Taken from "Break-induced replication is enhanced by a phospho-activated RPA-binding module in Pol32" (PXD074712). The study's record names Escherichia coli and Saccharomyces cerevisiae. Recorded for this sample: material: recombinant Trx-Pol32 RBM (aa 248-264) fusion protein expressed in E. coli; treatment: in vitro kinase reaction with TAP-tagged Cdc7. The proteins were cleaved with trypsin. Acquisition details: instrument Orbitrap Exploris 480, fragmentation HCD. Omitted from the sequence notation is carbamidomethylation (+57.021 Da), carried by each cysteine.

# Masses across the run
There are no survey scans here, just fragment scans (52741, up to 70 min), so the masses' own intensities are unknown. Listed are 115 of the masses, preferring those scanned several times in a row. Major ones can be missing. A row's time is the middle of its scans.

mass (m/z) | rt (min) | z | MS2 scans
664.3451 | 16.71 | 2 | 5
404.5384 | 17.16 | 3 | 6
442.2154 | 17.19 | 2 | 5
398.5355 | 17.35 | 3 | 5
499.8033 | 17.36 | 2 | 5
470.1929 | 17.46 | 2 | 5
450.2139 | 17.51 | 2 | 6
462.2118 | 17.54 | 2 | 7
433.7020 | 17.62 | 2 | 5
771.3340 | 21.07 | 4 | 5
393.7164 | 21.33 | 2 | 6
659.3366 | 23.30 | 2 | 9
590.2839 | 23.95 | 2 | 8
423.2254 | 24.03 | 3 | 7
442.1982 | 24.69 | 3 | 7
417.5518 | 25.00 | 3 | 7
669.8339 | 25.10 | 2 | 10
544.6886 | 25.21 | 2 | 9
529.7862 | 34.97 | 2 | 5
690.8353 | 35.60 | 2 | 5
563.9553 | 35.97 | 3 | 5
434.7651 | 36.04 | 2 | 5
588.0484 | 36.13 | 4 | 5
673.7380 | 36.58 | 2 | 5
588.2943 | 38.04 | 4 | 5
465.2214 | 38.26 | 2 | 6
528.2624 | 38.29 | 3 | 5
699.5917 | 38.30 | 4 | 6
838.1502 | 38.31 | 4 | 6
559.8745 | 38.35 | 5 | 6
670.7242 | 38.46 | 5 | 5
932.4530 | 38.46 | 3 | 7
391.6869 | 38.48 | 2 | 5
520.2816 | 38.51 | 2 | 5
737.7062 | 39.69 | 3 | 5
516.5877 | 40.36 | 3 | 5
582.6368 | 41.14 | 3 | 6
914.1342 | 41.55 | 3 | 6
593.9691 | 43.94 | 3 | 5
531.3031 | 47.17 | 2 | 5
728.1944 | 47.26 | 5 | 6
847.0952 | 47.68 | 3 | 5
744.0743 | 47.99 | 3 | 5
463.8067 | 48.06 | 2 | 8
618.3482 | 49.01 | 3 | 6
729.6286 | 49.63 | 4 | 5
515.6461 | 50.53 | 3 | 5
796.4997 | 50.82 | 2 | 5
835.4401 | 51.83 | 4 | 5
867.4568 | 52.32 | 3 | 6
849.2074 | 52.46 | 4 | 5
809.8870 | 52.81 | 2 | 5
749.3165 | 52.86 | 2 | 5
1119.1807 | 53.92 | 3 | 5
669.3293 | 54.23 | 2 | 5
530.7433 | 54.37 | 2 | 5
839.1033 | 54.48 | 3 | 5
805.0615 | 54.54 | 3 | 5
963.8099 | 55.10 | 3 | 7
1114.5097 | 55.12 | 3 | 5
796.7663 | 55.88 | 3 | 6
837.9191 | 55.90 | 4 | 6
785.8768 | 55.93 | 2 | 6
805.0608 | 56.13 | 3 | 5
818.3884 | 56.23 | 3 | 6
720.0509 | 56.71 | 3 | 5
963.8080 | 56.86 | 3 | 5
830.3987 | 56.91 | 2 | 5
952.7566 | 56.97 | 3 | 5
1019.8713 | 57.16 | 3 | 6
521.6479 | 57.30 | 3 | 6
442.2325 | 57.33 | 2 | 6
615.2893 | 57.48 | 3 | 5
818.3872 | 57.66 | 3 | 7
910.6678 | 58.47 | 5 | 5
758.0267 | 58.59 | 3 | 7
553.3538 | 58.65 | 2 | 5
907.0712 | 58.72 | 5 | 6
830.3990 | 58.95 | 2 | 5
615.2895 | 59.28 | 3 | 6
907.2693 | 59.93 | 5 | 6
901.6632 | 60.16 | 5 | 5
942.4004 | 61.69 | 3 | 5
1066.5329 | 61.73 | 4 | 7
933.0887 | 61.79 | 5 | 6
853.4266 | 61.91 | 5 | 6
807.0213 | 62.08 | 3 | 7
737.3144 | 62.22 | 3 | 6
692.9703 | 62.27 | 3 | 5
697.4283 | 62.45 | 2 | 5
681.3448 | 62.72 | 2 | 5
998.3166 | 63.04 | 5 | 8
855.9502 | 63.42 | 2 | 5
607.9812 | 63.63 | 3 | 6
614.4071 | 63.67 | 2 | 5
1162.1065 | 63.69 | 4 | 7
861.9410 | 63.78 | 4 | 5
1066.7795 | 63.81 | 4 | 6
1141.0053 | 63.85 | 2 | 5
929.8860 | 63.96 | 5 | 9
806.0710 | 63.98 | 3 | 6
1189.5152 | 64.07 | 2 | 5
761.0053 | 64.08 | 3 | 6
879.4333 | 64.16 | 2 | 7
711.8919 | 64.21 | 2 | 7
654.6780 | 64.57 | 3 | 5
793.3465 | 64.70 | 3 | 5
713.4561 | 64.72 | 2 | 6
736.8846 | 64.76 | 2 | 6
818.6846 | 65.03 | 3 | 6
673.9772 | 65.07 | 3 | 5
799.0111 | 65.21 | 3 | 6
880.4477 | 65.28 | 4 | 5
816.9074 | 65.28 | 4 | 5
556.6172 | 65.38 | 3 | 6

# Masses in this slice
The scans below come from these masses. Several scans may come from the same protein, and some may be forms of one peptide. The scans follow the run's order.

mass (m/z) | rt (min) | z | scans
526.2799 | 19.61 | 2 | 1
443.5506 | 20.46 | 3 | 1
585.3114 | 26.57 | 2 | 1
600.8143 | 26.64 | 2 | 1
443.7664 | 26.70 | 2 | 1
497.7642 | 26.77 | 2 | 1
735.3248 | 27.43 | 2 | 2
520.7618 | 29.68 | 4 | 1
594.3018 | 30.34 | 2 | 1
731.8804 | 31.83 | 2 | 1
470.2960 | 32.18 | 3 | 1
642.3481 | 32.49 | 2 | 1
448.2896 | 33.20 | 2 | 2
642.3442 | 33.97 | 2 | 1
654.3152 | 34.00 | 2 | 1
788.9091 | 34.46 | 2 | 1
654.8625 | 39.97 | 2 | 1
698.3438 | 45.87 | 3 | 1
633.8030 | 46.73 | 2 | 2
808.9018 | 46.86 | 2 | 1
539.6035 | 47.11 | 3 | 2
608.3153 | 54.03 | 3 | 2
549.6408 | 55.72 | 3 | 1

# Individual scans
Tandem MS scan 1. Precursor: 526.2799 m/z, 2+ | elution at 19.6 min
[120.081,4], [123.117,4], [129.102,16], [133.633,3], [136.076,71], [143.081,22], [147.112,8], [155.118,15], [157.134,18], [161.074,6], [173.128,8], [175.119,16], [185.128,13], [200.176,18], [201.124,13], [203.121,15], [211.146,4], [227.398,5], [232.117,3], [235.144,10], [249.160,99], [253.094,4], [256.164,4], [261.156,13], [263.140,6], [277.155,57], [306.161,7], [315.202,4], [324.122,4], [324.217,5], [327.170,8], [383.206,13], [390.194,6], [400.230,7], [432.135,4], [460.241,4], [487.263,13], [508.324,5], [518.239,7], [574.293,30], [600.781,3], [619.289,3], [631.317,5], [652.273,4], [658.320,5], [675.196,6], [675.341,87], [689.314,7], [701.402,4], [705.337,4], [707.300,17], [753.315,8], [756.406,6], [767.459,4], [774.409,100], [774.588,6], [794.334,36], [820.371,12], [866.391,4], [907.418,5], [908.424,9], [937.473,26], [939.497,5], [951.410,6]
Peaks accounted for: y1 +R 175.119 | y3 +PQ 400.230 | y4 +S 487.263 | y5 +S 574.293 | y6 +T 675.341 | y7 +V 774.409 | y8 +Y 937.473 | b2 +IY 277.155 | y3-NH3 383.206 | y6-NH3 658.320 | y7-H2O 756.406 | a2 249.160 | internal-VT-CO 173.128 | internal-VT 201.124 | internal-YV-CO 235.144 | internal-YV 263.140 | imm(Y) 136.076
Peptide: IYVTSSPQR with an M+1 precursor (prob. 0.90)
From: Cell division control protein 7 (CDC7, P06243, Saccharomyces cerevisiae)

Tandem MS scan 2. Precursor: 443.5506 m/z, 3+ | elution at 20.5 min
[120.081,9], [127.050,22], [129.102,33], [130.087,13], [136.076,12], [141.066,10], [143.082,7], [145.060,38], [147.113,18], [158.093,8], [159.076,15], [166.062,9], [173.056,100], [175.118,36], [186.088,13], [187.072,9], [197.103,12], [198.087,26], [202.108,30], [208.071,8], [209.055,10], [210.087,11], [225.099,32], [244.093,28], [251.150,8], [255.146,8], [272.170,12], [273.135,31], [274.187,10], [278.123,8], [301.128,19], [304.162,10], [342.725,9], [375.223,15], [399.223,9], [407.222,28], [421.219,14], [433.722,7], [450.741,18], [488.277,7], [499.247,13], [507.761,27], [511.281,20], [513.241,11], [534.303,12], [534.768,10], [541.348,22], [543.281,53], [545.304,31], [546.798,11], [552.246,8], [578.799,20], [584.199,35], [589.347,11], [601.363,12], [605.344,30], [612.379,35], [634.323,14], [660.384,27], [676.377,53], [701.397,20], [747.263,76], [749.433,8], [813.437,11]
Peaks accounted for: y1 +R 175.118 | y2 +V 274.187 | y3 +M(+15.99) 421.219 | y4 +I 534.303 | y5 +A 605.344 | y6 +A 676.377 | y7 +H 813.437 | y7²⁺ 407.222 | y8²⁺ +S 450.741 | y9²⁺ +N 507.761 | y10²⁺ +A 543.281 | y11²⁺ +A 578.799 | b2 +DG 173.056 | b3 +A 244.093 | y1-NH3 158.093 | y5-CH4SO 541.348 | y6-CH4SO 612.379 | y7-CH4SO²⁺ 375.223 | y9-NH3²⁺ 499.247 | y10-CH4SO²⁺ 511.281 | y10-NH3²⁺ 534.768 | y11-CH4SO²⁺ 546.798 | a2 145.060
Peptide: DGAANSHAAIM(+15.99)VR (prob. 0.99)
From: Phosphoenolpyruvate-dependent phosphotransferase system (ptsP, P37177)

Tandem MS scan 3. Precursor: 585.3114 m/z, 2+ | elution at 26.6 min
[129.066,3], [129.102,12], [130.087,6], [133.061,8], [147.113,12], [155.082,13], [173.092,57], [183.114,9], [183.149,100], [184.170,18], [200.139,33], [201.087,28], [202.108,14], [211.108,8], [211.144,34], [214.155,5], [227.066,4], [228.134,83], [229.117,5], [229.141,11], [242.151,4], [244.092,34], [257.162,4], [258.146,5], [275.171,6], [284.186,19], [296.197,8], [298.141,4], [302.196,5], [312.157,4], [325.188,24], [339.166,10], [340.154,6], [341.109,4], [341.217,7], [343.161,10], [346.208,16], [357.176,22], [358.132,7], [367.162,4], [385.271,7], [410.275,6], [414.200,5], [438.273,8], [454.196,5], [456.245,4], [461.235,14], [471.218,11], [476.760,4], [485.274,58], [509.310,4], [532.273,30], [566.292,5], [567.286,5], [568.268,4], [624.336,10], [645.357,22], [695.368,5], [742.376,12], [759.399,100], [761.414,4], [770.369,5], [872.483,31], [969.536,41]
Peaks accounted for: y1 +K 147.113 | y2 +Q 275.171 | y3 +A 346.208 | y4 +D 461.235 | y5 +A 532.273 | y6 +L 645.357 | y7 +N 759.399 | y8 +I 872.483 | y9 +P 969.536 | y9²⁺ 485.274 | b2 +AE 201.087 | b3 +P 298.141 | y1-H2O 129.102 | y1-NH3 130.087 | y2-H2O 257.162 | y2-NH3 258.146 | y7-NH3 742.376 | y9-NH3²⁺ 476.760 | a2 173.092 | internal-PI-CO 183.149 | internal-IN-CO 200.139 | internal-PI 211.144 | internal-IN 228.134 | internal-PIN 325.188 | internal-INL 341.217 | internal-NLAD 414.200 | internal-PINL 438.273 | internal-PINLA 509.310 | internal-PINLAD 624.336
Peptide: AEPINLADAQK (prob. 0.99)
From: Phosphoenolpyruvate-dependent phosphotransferase system (ptsP, P37177)

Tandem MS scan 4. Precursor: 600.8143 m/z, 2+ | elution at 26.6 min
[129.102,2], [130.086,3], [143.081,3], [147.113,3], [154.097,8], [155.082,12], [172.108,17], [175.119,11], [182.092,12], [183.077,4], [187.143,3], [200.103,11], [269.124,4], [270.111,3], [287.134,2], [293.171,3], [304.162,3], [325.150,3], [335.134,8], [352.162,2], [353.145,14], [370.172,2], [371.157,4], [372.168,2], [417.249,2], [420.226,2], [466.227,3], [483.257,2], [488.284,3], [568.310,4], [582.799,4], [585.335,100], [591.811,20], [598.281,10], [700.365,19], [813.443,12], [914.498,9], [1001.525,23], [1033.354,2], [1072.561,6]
Peaks accounted for: y1 +R 175.119 | y2 +E 304.162 | y3 +L 417.249 | y4 +A 488.284 | y5 +P 585.335 | y5²⁺ 293.171 | y6 +D 700.365 | y7 +L 813.443 | y8 +T 914.498 | y9 +S 1001.525 | y10 +A 1072.561 | b2 +QA 200.103 | b3 +S 287.134 | y5-NH3 568.310 | b2-H2O 182.092 | b2-NH3 183.077 | b3-H2O 269.124 | b3-NH3 270.111 | b4-H2O 370.172 | b4-NH3 371.157 | b5-H2O 483.257 | b6-H2O 598.281 | a2 172.108 | p-H2O²⁺ 591.811
Peptide: QASTLDPALER (prob. 0.99)
From: Phosphoenolpyruvate-dependent phosphotransferase system (ptsP, P37177)

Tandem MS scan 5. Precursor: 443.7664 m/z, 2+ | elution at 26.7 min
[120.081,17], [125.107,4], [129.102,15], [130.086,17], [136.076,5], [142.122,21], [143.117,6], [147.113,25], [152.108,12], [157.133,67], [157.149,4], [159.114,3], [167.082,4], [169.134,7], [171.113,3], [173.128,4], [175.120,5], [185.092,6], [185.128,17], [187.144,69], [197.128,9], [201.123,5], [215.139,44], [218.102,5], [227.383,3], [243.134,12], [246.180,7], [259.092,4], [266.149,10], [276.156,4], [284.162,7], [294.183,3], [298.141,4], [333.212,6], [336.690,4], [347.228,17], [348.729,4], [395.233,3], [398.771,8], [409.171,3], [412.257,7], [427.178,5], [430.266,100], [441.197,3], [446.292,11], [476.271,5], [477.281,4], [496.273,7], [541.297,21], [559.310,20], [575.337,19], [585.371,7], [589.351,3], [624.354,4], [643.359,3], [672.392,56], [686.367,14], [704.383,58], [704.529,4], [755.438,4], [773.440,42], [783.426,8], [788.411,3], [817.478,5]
Peaks accounted for: y1 +K 147.113 | y2 +V 246.180 | y3 +S 333.212 | y4 +P 430.266 | y5 +E 559.310 | y6 +I 672.392 | y7 +T 773.440 | b2 +LT 215.139 | y1-H2O 129.102 | y1-NH3 130.086 | y4-H2O 412.257 | y5-H2O 541.297 | b2-H2O 197.128 | a2 187.144 | internal-PS-H2O 167.082 | internal-PS 185.092 | internal-IE 243.134 | internal-PSV-H2O 266.149 | internal-PSV 284.162
Peptide: LTIEPSVK (prob. 0.99)
From: Chain length determinant protein (wzzB, A0A0H3JIB9)

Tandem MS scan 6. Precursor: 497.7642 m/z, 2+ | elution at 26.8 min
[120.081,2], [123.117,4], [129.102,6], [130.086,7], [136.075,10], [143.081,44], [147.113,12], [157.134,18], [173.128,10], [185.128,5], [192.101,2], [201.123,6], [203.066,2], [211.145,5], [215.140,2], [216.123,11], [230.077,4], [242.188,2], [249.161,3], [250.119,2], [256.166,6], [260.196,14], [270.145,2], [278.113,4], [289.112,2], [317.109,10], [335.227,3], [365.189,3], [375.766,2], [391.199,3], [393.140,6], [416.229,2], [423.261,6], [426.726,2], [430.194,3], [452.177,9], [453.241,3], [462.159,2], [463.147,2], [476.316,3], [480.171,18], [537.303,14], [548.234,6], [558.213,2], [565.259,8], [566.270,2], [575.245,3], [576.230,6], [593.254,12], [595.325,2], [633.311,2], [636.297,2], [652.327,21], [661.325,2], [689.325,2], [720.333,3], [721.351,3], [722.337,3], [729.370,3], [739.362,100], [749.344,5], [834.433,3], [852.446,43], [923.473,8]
Peaks accounted for: y1 +K 147.113 | y2 +L 260.196 | y3 +Y 423.261 | y4 +N 537.303 | y5 +D 652.327 | y6 +S 739.362 | y7 +L 852.446 | y7²⁺ 426.726 | b2 +AA 143.081 | b3 +L 256.166 | y1-H2O 129.102 | y1-NH3 130.086 | y2-H2O 242.188 | y6-H2O 721.351 | y6-NH3 722.337 | y7-H2O 834.433 | y8-H2O²⁺ 453.241 | internal-AL-CO 157.134 | internal-LS-CO 173.128 | internal-AL 185.128 | internal-LS 201.123 | internal-SD 203.066 | internal-DN 230.077 | internal-NY-CO 250.119 | internal-NY 278.113 | internal-SDN 317.109 | internal-NYL 391.199 | internal-DNY 393.140 | internal-LSDN 430.194 | internal-SDNY 480.171 | imm(Y) 136.075
Peptide: AALSDNYLK (prob. 0.99)
From: Phosphoenolpyruvate-dependent phosphotransferase system (ptsP, P37177)

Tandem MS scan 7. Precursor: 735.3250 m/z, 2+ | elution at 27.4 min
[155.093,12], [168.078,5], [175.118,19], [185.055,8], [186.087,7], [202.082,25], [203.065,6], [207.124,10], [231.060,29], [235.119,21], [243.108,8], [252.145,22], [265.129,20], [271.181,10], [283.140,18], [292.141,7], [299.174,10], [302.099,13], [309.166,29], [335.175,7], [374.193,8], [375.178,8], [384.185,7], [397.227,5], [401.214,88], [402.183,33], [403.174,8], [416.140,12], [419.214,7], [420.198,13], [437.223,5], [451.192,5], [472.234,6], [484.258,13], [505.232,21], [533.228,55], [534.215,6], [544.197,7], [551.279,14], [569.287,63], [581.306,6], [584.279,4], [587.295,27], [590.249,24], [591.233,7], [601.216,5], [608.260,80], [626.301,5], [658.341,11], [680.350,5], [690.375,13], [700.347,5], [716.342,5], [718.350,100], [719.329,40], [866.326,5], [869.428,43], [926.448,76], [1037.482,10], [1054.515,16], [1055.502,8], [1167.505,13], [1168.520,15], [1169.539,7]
Peaks accounted for: y1 +R 175.118 | y3 +PE 401.214 | y4 +W 587.295 | y5 +A 658.341 | y7 +PN 869.428 | y8 +G 926.448 | y9 +Q 1054.515 | b2 +DD 231.060 | b3 +A 302.099 | b4 +N 416.140 | b5 +Q 544.197 | b6 +G 601.216 | y3-NH3 384.185 | y4-H2O 569.287 | y9-NH3 1037.482 | b9-NH3 866.326 | a2 203.065 | internal-QGP 283.140
Peptide: DDANQGPNAWPER (prob. 0.99)
From: Phosphoenolpyruvate-dependent phosphotransferase system (ptsP, P37177)

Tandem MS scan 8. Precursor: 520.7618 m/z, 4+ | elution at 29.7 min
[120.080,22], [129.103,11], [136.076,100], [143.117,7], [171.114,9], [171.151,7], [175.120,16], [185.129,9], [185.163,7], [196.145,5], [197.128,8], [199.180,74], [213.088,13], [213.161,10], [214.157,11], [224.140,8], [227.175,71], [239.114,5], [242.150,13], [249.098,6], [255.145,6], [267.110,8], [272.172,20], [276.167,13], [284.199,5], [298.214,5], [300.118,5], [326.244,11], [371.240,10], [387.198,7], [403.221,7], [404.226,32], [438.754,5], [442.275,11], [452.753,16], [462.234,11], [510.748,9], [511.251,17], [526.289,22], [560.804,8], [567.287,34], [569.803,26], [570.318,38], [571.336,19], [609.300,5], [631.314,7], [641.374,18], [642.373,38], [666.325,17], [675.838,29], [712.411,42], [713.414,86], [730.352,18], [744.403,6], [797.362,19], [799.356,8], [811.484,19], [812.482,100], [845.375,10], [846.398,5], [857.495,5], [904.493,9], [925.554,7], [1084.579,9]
Peaks accounted for: y1 +R 175.120 | y2 +T 276.167 | y3 +Q 404.226 | y4 +Y 567.287 | y5 +Y 730.352 | y6 +N(+0.98) 845.375 | b2 +HE 267.110 | b7²⁺ 403.221 | b8 +V 904.493 | b8²⁺ 452.753 | b9²⁺ +F 526.289 | b10²⁺ +S 569.803 | b12²⁺ +PN(+0.98) 675.838 | y3-NH3 387.198 | b2-H2O 249.098 | b10-H2O²⁺ 560.804 | a2 239.114 | internal-SPN(+0.98) 300.118 | imm(F) 120.080 | imm(Y) 136.076
Peptide: HEATRPLVFSPN(+0.98)YYQTR (prob. 0.99)
From: Chain length determinant protein (wzzB, A0A0H3JIB9)

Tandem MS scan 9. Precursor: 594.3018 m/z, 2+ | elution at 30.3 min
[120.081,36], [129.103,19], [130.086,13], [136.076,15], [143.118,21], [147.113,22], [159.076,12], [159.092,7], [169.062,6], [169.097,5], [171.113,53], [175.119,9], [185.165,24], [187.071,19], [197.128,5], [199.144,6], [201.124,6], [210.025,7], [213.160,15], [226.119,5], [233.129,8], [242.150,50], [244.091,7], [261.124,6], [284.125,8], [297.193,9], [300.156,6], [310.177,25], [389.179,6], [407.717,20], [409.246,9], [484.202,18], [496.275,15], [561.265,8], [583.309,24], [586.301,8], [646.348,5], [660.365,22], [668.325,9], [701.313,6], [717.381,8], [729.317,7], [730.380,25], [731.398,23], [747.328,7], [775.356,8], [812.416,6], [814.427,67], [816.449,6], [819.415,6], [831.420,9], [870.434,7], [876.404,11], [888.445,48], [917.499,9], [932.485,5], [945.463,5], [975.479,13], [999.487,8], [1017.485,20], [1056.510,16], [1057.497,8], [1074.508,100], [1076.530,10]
Peaks accounted for: y1 +K 147.113 | y2 +Y 310.177 | y3 +V 409.246 | y4 +S 496.275 | y5 +S 583.309 | y6 +F 730.380 | y7 +T 831.420 | y8 +G 888.445 | y9 +E 1017.485 | y10 +G 1074.508 | b2 +IG 171.113 | b3 +E 300.156 | y1-H2O 129.103 | y1-NH3 130.086 | y8-H2O 870.434 | y9-H2O 999.487 | y10-H2O 1056.510 | a2 143.118 | internal-GT 159.076 | internal-GE-H2O 169.062 | internal-GE 187.071 | internal-GEG 244.091 | imm(F) 120.081 | imm(Y) 136.076
Peptide: IGEGTFSSVYK (prob. 0.99)
From: Cell division control protein 7 (CDC7, P06243, Saccharomyces cerevisiae)

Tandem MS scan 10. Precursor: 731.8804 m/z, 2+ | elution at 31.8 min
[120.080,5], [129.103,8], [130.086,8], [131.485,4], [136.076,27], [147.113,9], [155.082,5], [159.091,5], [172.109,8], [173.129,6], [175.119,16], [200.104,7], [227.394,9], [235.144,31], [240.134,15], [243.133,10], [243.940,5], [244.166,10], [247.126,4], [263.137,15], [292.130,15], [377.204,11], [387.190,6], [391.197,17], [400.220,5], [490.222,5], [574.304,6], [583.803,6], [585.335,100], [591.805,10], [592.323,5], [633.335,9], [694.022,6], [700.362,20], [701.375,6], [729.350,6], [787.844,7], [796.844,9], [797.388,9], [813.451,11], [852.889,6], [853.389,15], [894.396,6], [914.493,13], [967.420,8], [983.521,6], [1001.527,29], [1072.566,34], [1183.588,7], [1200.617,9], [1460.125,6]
Compared with scan 4, the neutral mass is about 262.13 Da heavier. The peaks in common include scan 4's y1, y5, y6, y7, y8, y9 and y10.
Peaks accounted for: y1 +R 175.119 | y5 585.335 | y6 +D 700.362 | y7 +L 813.451 | y8 +T 914.493 | y9 +S 1001.527 | y10 +A 1072.566 | y11 +Q 1200.617 | b2 +VY 263.137 | b3 +Q 391.197 | y3-NH3 400.220 | y9-H2O 983.521 | y11-NH3 1183.588 | y11-H2O²⁺ 591.805 | a2 235.144 | internal-QA-CO 172.109 | internal-QA 200.104 | internal-LE 243.133 | internal-YQ 292.130 | imm(Y) 136.076
Peptide: VYQASTLDPALER (prob. 0.99)
From: Phosphoenolpyruvate-dependent phosphotransferase system (ptsP, P37177)

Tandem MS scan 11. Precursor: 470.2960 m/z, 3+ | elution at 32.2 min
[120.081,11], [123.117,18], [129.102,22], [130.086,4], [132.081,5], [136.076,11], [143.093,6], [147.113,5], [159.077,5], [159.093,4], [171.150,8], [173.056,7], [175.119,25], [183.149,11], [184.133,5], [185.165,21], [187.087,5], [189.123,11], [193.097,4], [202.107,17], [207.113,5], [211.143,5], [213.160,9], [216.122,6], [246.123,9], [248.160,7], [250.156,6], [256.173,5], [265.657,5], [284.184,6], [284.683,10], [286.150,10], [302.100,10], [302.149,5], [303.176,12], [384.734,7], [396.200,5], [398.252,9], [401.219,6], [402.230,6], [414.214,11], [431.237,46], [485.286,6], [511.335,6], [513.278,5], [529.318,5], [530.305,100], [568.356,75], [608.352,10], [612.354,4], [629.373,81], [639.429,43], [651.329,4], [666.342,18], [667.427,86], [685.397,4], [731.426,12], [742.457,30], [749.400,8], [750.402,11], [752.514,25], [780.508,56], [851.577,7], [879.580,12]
Peaks accounted for: y1 +R 175.119 | y2 +Q 303.176 | y3 +Q 431.237 | y3²⁺ 216.122 | y4 +V 530.305 | y4²⁺ 265.657 | y5 +V 629.373 | y6 +L 742.457 | b3 +RQL 398.252 | b4 +L 511.335 | b4²⁺ 256.173 | b5 +G 568.356 | b5²⁺ 284.683 | b6 +V 667.427 | b7 +L 780.508 | b8 +V 879.580 | y2-NH3 286.150 | y3-NH3 414.214 | y4-NH3 513.278 | y5-NH3 612.354 | a6 639.429 | a7 752.514 | internal-VL-CO 185.165 | internal-VL 213.160
Peptide: RQLLGVLVVQQR (prob. 0.99)
From: Phosphoenolpyruvate-dependent phosphotransferase system (ptsP, P37177)

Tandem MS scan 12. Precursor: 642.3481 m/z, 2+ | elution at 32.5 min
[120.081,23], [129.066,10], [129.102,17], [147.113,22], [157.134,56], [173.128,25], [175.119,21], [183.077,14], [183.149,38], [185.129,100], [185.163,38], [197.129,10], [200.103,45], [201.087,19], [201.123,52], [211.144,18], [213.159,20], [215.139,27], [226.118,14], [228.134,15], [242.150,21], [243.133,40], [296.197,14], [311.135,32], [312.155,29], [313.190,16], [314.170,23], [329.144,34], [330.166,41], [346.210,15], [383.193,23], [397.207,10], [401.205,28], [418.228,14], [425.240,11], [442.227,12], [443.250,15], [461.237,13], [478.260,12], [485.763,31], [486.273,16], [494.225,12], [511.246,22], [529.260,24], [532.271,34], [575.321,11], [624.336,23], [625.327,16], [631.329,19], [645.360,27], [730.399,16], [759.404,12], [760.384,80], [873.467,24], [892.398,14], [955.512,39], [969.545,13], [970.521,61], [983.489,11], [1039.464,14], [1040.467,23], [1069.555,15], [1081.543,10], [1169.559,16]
Against scan 3, this peptide measures about 114.07 Da heavier. Shared peaks include scan 3's y1, y3, y4, y5 and y6. Shifted by that mass: that scan's y7 to 873.467 (y8 here).
Peaks accounted for: y1 +K 147.113 | y3 +AQ 346.210 | y4 +D 461.237 | y5 +A 532.271 | y6 +L 645.360 | y7 +N(+0.98) 760.384 | y8 +I 873.467 | y9 +P 970.521 | y9²⁺ 485.763 | b2 +LA 185.129 | b3 +E 314.170 | y1-H2O 129.102 | y10-H2O 1081.543 | a2 157.134
Peptide: LAEPIN(+0.98)LADAQK (prob. 0.98)
From: Phosphoenolpyruvate-dependent phosphotransferase system (ptsP, P37177)

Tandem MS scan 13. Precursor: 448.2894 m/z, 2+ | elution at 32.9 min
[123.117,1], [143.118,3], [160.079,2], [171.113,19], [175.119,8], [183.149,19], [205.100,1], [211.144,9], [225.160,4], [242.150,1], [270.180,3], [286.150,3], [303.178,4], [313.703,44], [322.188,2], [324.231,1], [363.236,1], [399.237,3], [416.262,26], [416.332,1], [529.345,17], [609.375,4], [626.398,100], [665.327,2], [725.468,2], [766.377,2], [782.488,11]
Peaks accounted for: y1 +R 175.119 | y2 +Q 303.178 | y3 +I 416.262 | y4 +I 529.345 | y5 +P 626.398 | y5²⁺ 313.703 | y6 +V 725.468 | y6²⁺ 363.236 | y7 +G 782.488 | b2 +LG 171.113 | b3 +V 270.180 | y2-NH3 286.150 | y3-NH3 399.237 | y5-NH3 609.375 | a2 143.118 | internal-PI-CO 183.149 | internal-PI 211.144 | internal-IQ 242.150
Peptide: LGVPIIQR (prob. 0.99)
From: Phosphoenolpyruvate-dependent phosphotransferase system (ptsP, P37177)

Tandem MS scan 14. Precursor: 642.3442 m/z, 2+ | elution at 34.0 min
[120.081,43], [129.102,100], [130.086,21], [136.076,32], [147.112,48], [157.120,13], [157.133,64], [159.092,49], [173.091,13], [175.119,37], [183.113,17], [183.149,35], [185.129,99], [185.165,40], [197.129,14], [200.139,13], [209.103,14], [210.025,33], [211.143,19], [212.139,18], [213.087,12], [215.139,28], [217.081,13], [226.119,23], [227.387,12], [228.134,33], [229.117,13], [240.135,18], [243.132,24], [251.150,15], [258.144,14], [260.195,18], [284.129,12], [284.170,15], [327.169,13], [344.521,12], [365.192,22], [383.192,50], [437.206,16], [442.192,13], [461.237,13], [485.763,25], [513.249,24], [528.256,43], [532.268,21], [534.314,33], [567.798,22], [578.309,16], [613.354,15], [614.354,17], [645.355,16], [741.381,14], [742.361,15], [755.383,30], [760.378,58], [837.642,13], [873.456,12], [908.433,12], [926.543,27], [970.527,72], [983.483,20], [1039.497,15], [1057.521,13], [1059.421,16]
Same precursor as scan 12. The peaks in common include scan 12's y1, y4, y5, y6, y7, y8, y9 and y9²⁺.
Peaks accounted for: y1 +K 147.112 | y4 +DAQ 461.237 | y5 +A 532.268 | y6 +L 645.355 | y7 +N(+0.98) 760.378 | y8 +I 873.456 | y9 +P 970.527 | y9²⁺ 485.763 | b2 +LA 185.129 | y1-H2O 129.102 | y1-NH3 130.086 | y2-NH3 258.144 | y7-H2O 742.361 | a2 157.133
Peptide: LAEPIN(+0.98)LADAQK (prob. 0.99)
From: Phosphoenolpyruvate-dependent phosphotransferase system (ptsP, P37177)

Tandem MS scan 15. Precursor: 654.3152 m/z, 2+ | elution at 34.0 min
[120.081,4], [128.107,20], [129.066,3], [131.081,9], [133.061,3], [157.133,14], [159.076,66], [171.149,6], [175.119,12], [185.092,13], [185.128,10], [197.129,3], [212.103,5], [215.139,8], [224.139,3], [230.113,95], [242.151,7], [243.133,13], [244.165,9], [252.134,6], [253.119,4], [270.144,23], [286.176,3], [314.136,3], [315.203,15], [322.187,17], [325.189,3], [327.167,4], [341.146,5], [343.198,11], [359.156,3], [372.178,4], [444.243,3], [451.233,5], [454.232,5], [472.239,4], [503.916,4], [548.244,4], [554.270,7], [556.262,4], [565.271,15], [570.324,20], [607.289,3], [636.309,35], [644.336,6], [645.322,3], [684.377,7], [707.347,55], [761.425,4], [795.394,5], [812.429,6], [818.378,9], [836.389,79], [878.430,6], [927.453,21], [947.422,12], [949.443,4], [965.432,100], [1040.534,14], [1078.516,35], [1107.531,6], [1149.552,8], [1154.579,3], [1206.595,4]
Peaks accounted for: y1 +R 175.119 | y2 +F 322.187 | y3 +E 451.233 | y4 +N 565.271 | y5 +A 636.309 | y6 +A 707.347 | y7 +E 836.389 | y8 +E 965.432 | y9 +L 1078.516 | y10 +A 1149.552 | b2 +TG 159.076 | b3 +A 230.113 | b4 +L 343.198 | b5 +E 472.239 | y4-NH3 548.244 | y7-H2O 818.378 | y8-H2O 947.422 | b3-H2O 212.103 | b4-H2O 325.189 | b5-H2O 454.232 | a2 131.081 | a4 315.203 | a5 444.243 | internal-GA 129.066 | internal-AL-CO 157.133 | internal-AL 185.128 | internal-LE-CO 215.139 | internal-GAL 242.151 | internal-LE 243.133 | internal-LEE 372.178 | imm(F) 120.081
Peptide: TGALEEAANEFR (prob. 0.99)
From: Phosphoenolpyruvate-dependent phosphotransferase system (ptsP, P37177)

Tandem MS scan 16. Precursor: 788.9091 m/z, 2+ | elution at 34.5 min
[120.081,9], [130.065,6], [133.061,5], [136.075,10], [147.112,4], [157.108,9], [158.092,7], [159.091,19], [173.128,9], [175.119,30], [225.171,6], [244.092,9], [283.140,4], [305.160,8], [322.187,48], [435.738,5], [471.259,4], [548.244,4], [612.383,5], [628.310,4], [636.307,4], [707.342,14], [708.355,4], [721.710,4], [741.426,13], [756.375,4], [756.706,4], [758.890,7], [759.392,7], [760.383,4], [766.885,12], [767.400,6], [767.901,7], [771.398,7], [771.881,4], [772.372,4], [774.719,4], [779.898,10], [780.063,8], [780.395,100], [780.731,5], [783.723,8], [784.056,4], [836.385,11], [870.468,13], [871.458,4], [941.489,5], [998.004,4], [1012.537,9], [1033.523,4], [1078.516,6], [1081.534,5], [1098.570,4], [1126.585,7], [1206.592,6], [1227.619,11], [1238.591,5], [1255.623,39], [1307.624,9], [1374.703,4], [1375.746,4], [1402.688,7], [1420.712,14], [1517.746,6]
Compared with scan 15, the neutral mass is about 269.19 Da heavier. Recurring here: scan 15's y1, y2, y5, y6, y7 and y9. Moved by the same mass: that scan's b4 to 612.383 (b6 here), b5 to 741.426 (b7 here).
Peaks accounted for: y1 +R 175.119 | y2 +F 322.187 | y5 +ANE 636.307 | y6 +A 707.342 | y7 +E 836.385 | y9 +LE 1078.516 | y11 +GA 1206.592 | y12 +T 1307.624 | y13 +L 1420.712 | b6 612.383 | b7 +E 741.426 | b8 +E 870.468 | b8²⁺ 435.738 | b9 +A 941.489 | b9²⁺ 471.259 | b10 +A 1012.537 | b11 +N 1126.585 | b12 +E 1255.623 | b12²⁺ 628.310 | b13 +F 1402.688 | y1-H2O 157.108 | y1-NH3 158.092 | y2-NH3 305.160 | y4-NH3 548.244 | b12-NH3 1238.591 | a13 1374.703 | p-H2O²⁺ 779.898 | p-NH3²⁺ 780.395 | internal-NE 244.092 | imm(F) 120.081
Peptide: RLTGALEEAANEFR (prob. 0.99)
From: Phosphoenolpyruvate-dependent phosphotransferase system (ptsP, P37177)

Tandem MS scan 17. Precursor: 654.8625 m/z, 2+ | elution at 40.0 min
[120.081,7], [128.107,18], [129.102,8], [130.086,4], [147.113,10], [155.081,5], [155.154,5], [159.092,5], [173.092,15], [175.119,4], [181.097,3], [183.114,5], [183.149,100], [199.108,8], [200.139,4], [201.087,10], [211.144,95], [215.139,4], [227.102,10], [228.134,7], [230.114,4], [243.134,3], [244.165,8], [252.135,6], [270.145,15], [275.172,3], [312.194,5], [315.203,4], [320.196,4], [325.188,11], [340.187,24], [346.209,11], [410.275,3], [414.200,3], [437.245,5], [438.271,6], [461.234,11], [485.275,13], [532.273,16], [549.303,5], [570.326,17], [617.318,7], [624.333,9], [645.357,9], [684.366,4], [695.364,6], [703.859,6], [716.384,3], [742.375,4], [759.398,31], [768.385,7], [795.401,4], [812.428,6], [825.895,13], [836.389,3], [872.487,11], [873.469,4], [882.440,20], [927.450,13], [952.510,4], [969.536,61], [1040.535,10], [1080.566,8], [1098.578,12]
Against scan 12, the neutral mass is about 25.03 Da heavier. The peaks in common include that scan's y1, y3, y4, y5 and y6.
Peaks accounted for: y1 +K 147.113 | y2 +Q 275.172 | y3 +A 346.209 | y4 +D 461.234 | y5 +A 532.273 | y6 +L 645.357 | y7 +N 759.398 | y8 +I 872.487 | y9 +P 969.536 | y9²⁺ 485.275 | y10 +E 1098.578 | b2 +(+26.02)-LA 211.144 | b3 +E 340.187 | y1-H2O 129.102 | y1-NH3 130.086 | y7-NH3 742.375 | y9-NH3 952.510 | y10-H2O 1080.566 | a2 183.149 | a3 312.194 | internal-AE-CO 173.092 | internal-EP-CO 199.108 | internal-IN-CO 200.139 | internal-AE 201.087 | internal-EP 227.102 | internal-IN 228.134 | internal-PIN 325.188 | internal-NLAD 414.200 | internal-PINL 438.271 | internal-PINLAD 624.333
Peptide: (+26.02)-LAEPINLADAQK (prob. 0.85)
From: Phosphoenolpyruvate-dependent phosphotransferase system (ptsP, P37177)

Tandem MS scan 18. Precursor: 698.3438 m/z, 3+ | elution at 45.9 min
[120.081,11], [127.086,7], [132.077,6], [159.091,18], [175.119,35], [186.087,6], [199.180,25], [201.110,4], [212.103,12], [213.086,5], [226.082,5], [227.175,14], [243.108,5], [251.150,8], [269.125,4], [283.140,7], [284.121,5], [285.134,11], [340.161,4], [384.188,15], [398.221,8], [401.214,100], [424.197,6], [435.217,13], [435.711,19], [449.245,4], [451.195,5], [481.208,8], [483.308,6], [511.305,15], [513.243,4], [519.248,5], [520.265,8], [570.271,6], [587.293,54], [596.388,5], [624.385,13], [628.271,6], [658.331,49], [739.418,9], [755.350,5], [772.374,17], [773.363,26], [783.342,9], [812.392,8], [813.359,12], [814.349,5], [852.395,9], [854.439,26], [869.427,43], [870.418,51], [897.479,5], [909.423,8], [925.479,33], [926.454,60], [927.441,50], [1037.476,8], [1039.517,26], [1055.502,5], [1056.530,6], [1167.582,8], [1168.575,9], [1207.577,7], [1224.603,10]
Relative to scan 7, this peptide measures about 623.37 Da heavier. Recurring here: that scan's y1, y3, y4, y5, y7 and y8. Moved by the same mass: that scan's b2 to 854.439 (b7 here), b3 to 925.479 (b8 here), b4 to 1039.517 (b9 here), b5 to 1167.582 (b10 here), b6 to 1224.603 (b11 here).
Peaks accounted for: y1 +R 175.119 | y3 +PE 401.214 | y3²⁺ 201.110 | y4 +W 587.293 | y5 +A 658.331 | y6 +N 772.374 | y7 +P 869.427 | y7²⁺ 435.217 | y8 +G 926.454 | b2 +LL 227.175 | b4 +FH 511.305 | b5 +L 624.385 | b6 +D 739.418 | b7 +D 854.439 | b8 +A 925.479 | b9 +N 1039.517 | b9²⁺ 520.265 | b10 +Q 1167.582 | b11 +G 1224.603 | y3-NH3 384.188 | y4-NH3 570.271 | y6-NH3 755.350 | y7-NH3 852.395 | y8-NH3 909.423 | y9-NH3 1037.476 | y9-NH3²⁺ 519.248 | b11-NH3 1207.577 | a2 199.180 | a4 483.308 | a5 596.388 | a8 897.479 | internal-AN 186.087 | internal-PN 212.103 | internal-NQ 243.108 | internal-HL 251.150 | internal-GPN 269.125 | internal-QGP 283.140 | internal-FH 285.134 | internal-GPNA 340.161 | internal-LFH 398.221 | internal-FHLD 513.243 | imm(F) 120.081 | imm(W) 159.091
Peptide: LLFHLDDANQGPNAWPER (prob. 0.99)
From: Phosphoenolpyruvate-dependent phosphotransferase system (ptsP, P37177)

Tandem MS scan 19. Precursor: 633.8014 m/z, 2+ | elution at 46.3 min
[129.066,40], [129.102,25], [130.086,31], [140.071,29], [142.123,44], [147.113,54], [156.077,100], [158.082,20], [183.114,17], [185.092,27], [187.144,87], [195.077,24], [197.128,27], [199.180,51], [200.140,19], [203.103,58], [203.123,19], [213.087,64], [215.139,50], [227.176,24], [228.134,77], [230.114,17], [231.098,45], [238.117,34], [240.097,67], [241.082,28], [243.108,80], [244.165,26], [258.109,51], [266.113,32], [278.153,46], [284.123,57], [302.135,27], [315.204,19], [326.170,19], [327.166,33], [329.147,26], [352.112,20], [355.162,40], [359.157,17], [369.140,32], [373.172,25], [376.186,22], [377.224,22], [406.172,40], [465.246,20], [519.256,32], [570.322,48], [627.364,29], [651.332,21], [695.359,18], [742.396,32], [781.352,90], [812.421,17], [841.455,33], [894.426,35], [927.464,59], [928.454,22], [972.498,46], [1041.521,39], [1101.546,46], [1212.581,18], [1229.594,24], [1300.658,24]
Peaks accounted for: y1 +H 156.077 | y2 +S 243.108 | y3 +Y 406.172 | y4 +L 519.256 | y6 +FD 781.352 | b2 +ET 231.098 | b3 +A 302.135 | b4 +A 373.172 | b2-H2O 213.087 | b3-H2O 284.123 | b4-H2O 355.162 | a2 203.103 | internal-IFD 376.186
Peptide: ETAAIFDLYSH (prob. 0.99)
From: Phosphoenolpyruvate-dependent phosphotransferase system (ptsP, P37177)

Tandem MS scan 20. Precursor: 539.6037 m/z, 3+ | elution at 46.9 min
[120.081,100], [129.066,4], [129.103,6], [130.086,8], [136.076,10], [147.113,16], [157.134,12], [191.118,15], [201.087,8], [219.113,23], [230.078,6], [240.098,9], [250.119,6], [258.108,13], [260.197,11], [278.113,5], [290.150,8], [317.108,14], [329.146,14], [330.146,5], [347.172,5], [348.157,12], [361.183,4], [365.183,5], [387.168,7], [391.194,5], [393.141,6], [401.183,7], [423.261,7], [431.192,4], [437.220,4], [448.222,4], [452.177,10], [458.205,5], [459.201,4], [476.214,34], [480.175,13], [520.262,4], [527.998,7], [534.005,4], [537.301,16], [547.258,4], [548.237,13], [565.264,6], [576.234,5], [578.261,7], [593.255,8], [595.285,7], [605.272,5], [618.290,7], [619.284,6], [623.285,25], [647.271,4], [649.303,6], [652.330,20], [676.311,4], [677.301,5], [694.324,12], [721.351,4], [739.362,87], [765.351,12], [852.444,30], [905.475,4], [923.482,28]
Against scan 6, this peptide measures about 622.28 Da heavier. Recurring here: that scan's y1, y2, y3, y4, y5, y6 and y7. Shifted by that mass: that scan's b2 to 765.351 (b7 here).
Peaks accounted for: y1 +K 147.113 | y2 +L 260.197 | y3 +Y 423.261 | y4 +N 537.301 | y5 +D 652.330 | y6 +S 739.362 | y7 +L 852.444 | y8 +A 923.482 | b2 +FA 219.113 | b3 +E 348.157 | b4 +Q 476.214 | b5 +F 623.285 | b6 +A 694.324 | b7 +A 765.351 | y1-H2O 129.103 | y1-NH3 130.086 | y6-H2O 721.351 | y6-H2O²⁺ 361.183 | y8-H2O 905.475 | b3-H2O 330.146 | b4-H2O 458.205 | b5-H2O 605.272 | b6-H2O 676.311 | b6-NH3 677.301 | a2 191.118 | a4 448.222 | a5 595.285 | internal-AE 201.087 | internal-DN 230.078 | internal-EQ-H2O 240.098 | internal-NY-CO 250.119 | internal-EQ 258.108 | internal-NY 278.113 | internal-FAA 290.150 | internal-SDN 317.108 | internal-AEQ 329.146 | internal-QFA 347.172 | internal-DNY 393.141 | internal-SDNY 480.175 | imm(F) 120.081 | imm(Y) 136.076
Peptide: FAEQFAALSDNYLK (prob. 0.99)
From: Phosphoenolpyruvate-dependent phosphotransferase system (ptsP, P37177)

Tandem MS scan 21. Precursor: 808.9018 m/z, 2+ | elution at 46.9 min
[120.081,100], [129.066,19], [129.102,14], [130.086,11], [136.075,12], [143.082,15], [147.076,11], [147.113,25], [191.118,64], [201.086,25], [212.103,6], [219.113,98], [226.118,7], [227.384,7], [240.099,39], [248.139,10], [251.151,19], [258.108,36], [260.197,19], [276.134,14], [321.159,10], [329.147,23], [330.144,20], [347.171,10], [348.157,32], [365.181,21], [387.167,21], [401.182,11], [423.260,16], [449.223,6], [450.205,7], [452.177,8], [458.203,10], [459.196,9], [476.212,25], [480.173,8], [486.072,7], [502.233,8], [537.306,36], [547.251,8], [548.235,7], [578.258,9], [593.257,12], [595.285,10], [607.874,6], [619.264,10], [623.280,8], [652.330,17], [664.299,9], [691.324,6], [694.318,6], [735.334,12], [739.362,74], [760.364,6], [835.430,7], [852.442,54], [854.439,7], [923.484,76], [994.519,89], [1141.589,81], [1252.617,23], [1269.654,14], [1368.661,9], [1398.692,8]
The same neutral mass as scan 20, in a different charge state and at about the same time. Shared peaks include that scan's y1, y2, y3, y4, y5, y6, y7 and y8.
Peaks accounted for: y1 +K 147.113 | y2 +L 260.197 | y3 +Y 423.260 | y4 +N 537.306 | y5 +D 652.330 | y6 +S 739.362 | y7 +L 852.442 | y8 +A 923.484 | y9 +A 994.519 | y10 +F 1141.589 | y11 +Q 1269.654 | y12 +E 1398.692 | b2 +FA 219.113 | b3 +E 348.157 | b4 +Q 476.212 | b5 +F 623.280 | b6 +A 694.318 | y1-H2O 129.102 | y1-NH3 130.086 | y11-NH3 1252.617 | b3-H2O 330.144 | b4-H2O 458.203 | a2 191.118 | a5 595.285 | internal-AA 143.082 | internal-AE 201.086 | internal-EQ-H2O 240.099 | internal-QF-CO 248.139 | internal-EQ 258.108 | internal-QF 276.134 | internal-AEQ 329.147 | internal-QFA 347.171 | internal-SDNY 480.173 | imm(F) 120.081 | imm(Y) 136.075
Peptide: FAEQFAALSDNYLK (prob. 0.99)
From: Phosphoenolpyruvate-dependent phosphotransferase system (ptsP, P37177)

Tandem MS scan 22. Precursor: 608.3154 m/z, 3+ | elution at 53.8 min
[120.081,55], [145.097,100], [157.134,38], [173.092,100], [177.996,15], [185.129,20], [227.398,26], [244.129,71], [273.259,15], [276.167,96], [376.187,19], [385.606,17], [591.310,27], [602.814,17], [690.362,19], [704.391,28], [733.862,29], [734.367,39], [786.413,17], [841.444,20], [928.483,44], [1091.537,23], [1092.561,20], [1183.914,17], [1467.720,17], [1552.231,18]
Peaks accounted for: y2 +TR 276.167 | y5 +LSD 591.310 | y6 +L 704.391 | y7 +H 841.444 | y8 +S 928.483 | y9 +Y 1091.537 | y10²⁺ +L 602.814 | y12²⁺ +FD 733.862 | b2 +TA 173.092 | b3 +A 244.129 | a2 145.097 | internal-AI-CO 157.134 | internal-AI 185.129 | internal-IFD 376.187 | imm(F) 120.081 | y12²⁺ M+1 734.367
Peptide: TAAIFDLYSHLLSDTR (prob. 0.99)
From: Phosphoenolpyruvate-dependent phosphotransferase system (ptsP, P37177)

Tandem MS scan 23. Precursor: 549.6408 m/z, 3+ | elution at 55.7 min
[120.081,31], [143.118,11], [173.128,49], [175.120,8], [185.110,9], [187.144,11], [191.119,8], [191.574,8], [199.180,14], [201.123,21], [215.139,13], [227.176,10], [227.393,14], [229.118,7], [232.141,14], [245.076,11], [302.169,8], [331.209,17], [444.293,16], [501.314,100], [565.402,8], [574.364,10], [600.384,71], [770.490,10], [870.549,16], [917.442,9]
Peaks accounted for: y1 +R 175.120 | y2 +G 232.141 | y3 +V 331.209 | y4 +L 444.293 | y5 +G 501.314 | y6 +V 600.384 | y8 +GI 770.490 | b2 +TV 201.123 | b3 +T 302.169 | a2 173.128 | internal-TL-CO 187.144 | internal-TL 215.139 | internal-DE 245.076 | imm(F) 120.081
Peptide: TVTLAFDEGIVGLVGR (prob. 0.99)
From: Phosphoenolpyruvate-dependent phosphotransferase system (ptsP, P37177)

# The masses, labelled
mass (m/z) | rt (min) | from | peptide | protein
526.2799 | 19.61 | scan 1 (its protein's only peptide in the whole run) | IYVTSSPQR with an M+1 precursor | CDC7 (rests on one peptide)
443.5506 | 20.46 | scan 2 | DGAANSHAAIM(+15.99)VR | ptsP
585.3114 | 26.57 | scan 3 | AEPINLADAQK | ptsP
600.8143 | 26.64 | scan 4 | QASTLDPALER | ptsP
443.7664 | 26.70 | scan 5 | LTIEPSVK | wzzB
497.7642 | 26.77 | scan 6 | AALSDNYLK | ptsP
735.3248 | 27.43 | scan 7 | DDANQGPNAWPER | ptsP
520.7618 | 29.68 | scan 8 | HEATRPLVFSPN(+0.98)YYQTR | wzzB
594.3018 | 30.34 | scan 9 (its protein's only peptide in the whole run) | IGEGTFSSVYK | CDC7 (rests on one peptide)
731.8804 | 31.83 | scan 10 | VYQASTLDPALER | ptsP
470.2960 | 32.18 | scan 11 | RQLLGVLVVQQR | ptsP
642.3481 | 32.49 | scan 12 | LAEPIN(+0.98)LADAQK | ptsP
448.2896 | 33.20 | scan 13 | LGVPIIQR | ptsP
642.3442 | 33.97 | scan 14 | LAEPIN(+0.98)LADAQK | ptsP
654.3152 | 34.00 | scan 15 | TGALEEAANEFR | ptsP
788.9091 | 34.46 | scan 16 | RLTGALEEAANEFR | ptsP
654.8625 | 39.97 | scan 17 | (+26.02)-LAEPINLADAQK | ptsP
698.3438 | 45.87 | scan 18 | LLFHLDDANQGPNAWPER | ptsP
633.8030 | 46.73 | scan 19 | ETAAIFDLYSH | ptsP
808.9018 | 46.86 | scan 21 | FAEQFAALSDNYLK | ptsP
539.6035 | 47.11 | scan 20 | FAEQFAALSDNYLK | ptsP
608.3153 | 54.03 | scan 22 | TAAIFDLYSHLLSDTR | ptsP
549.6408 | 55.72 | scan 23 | TVTLAFDEGIVGLVGR | ptsP

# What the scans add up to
- Scans 1 and 9: 2 peptides of Cell division control protein 7 (CDC7, P06243, Saccharomyces cerevisiae). These scans cover residues 39-49 and 78-86 of its 507 residues.
- Scans 2, 3, 4, 6, 7, 10, 11, 12, 13, 14, 15, 16, 17, 18, 19, 20, 21, 22 and 23: 16 peptides of Phosphoenolpyruvate-dependent phosphotransferase system (ptsP, P37177). These scans cover residues 65-92, 111-130, 197-209, 211-224, 237-253, 279-292, 305-322 and 350-362 of its 748 residues.
- Scans 5 and 8: 2 peptides of Chain length determinant protein (wzzB, A0A0H3JIB9). These scans cover residues 131-138 and 254-270 of its 337 residues.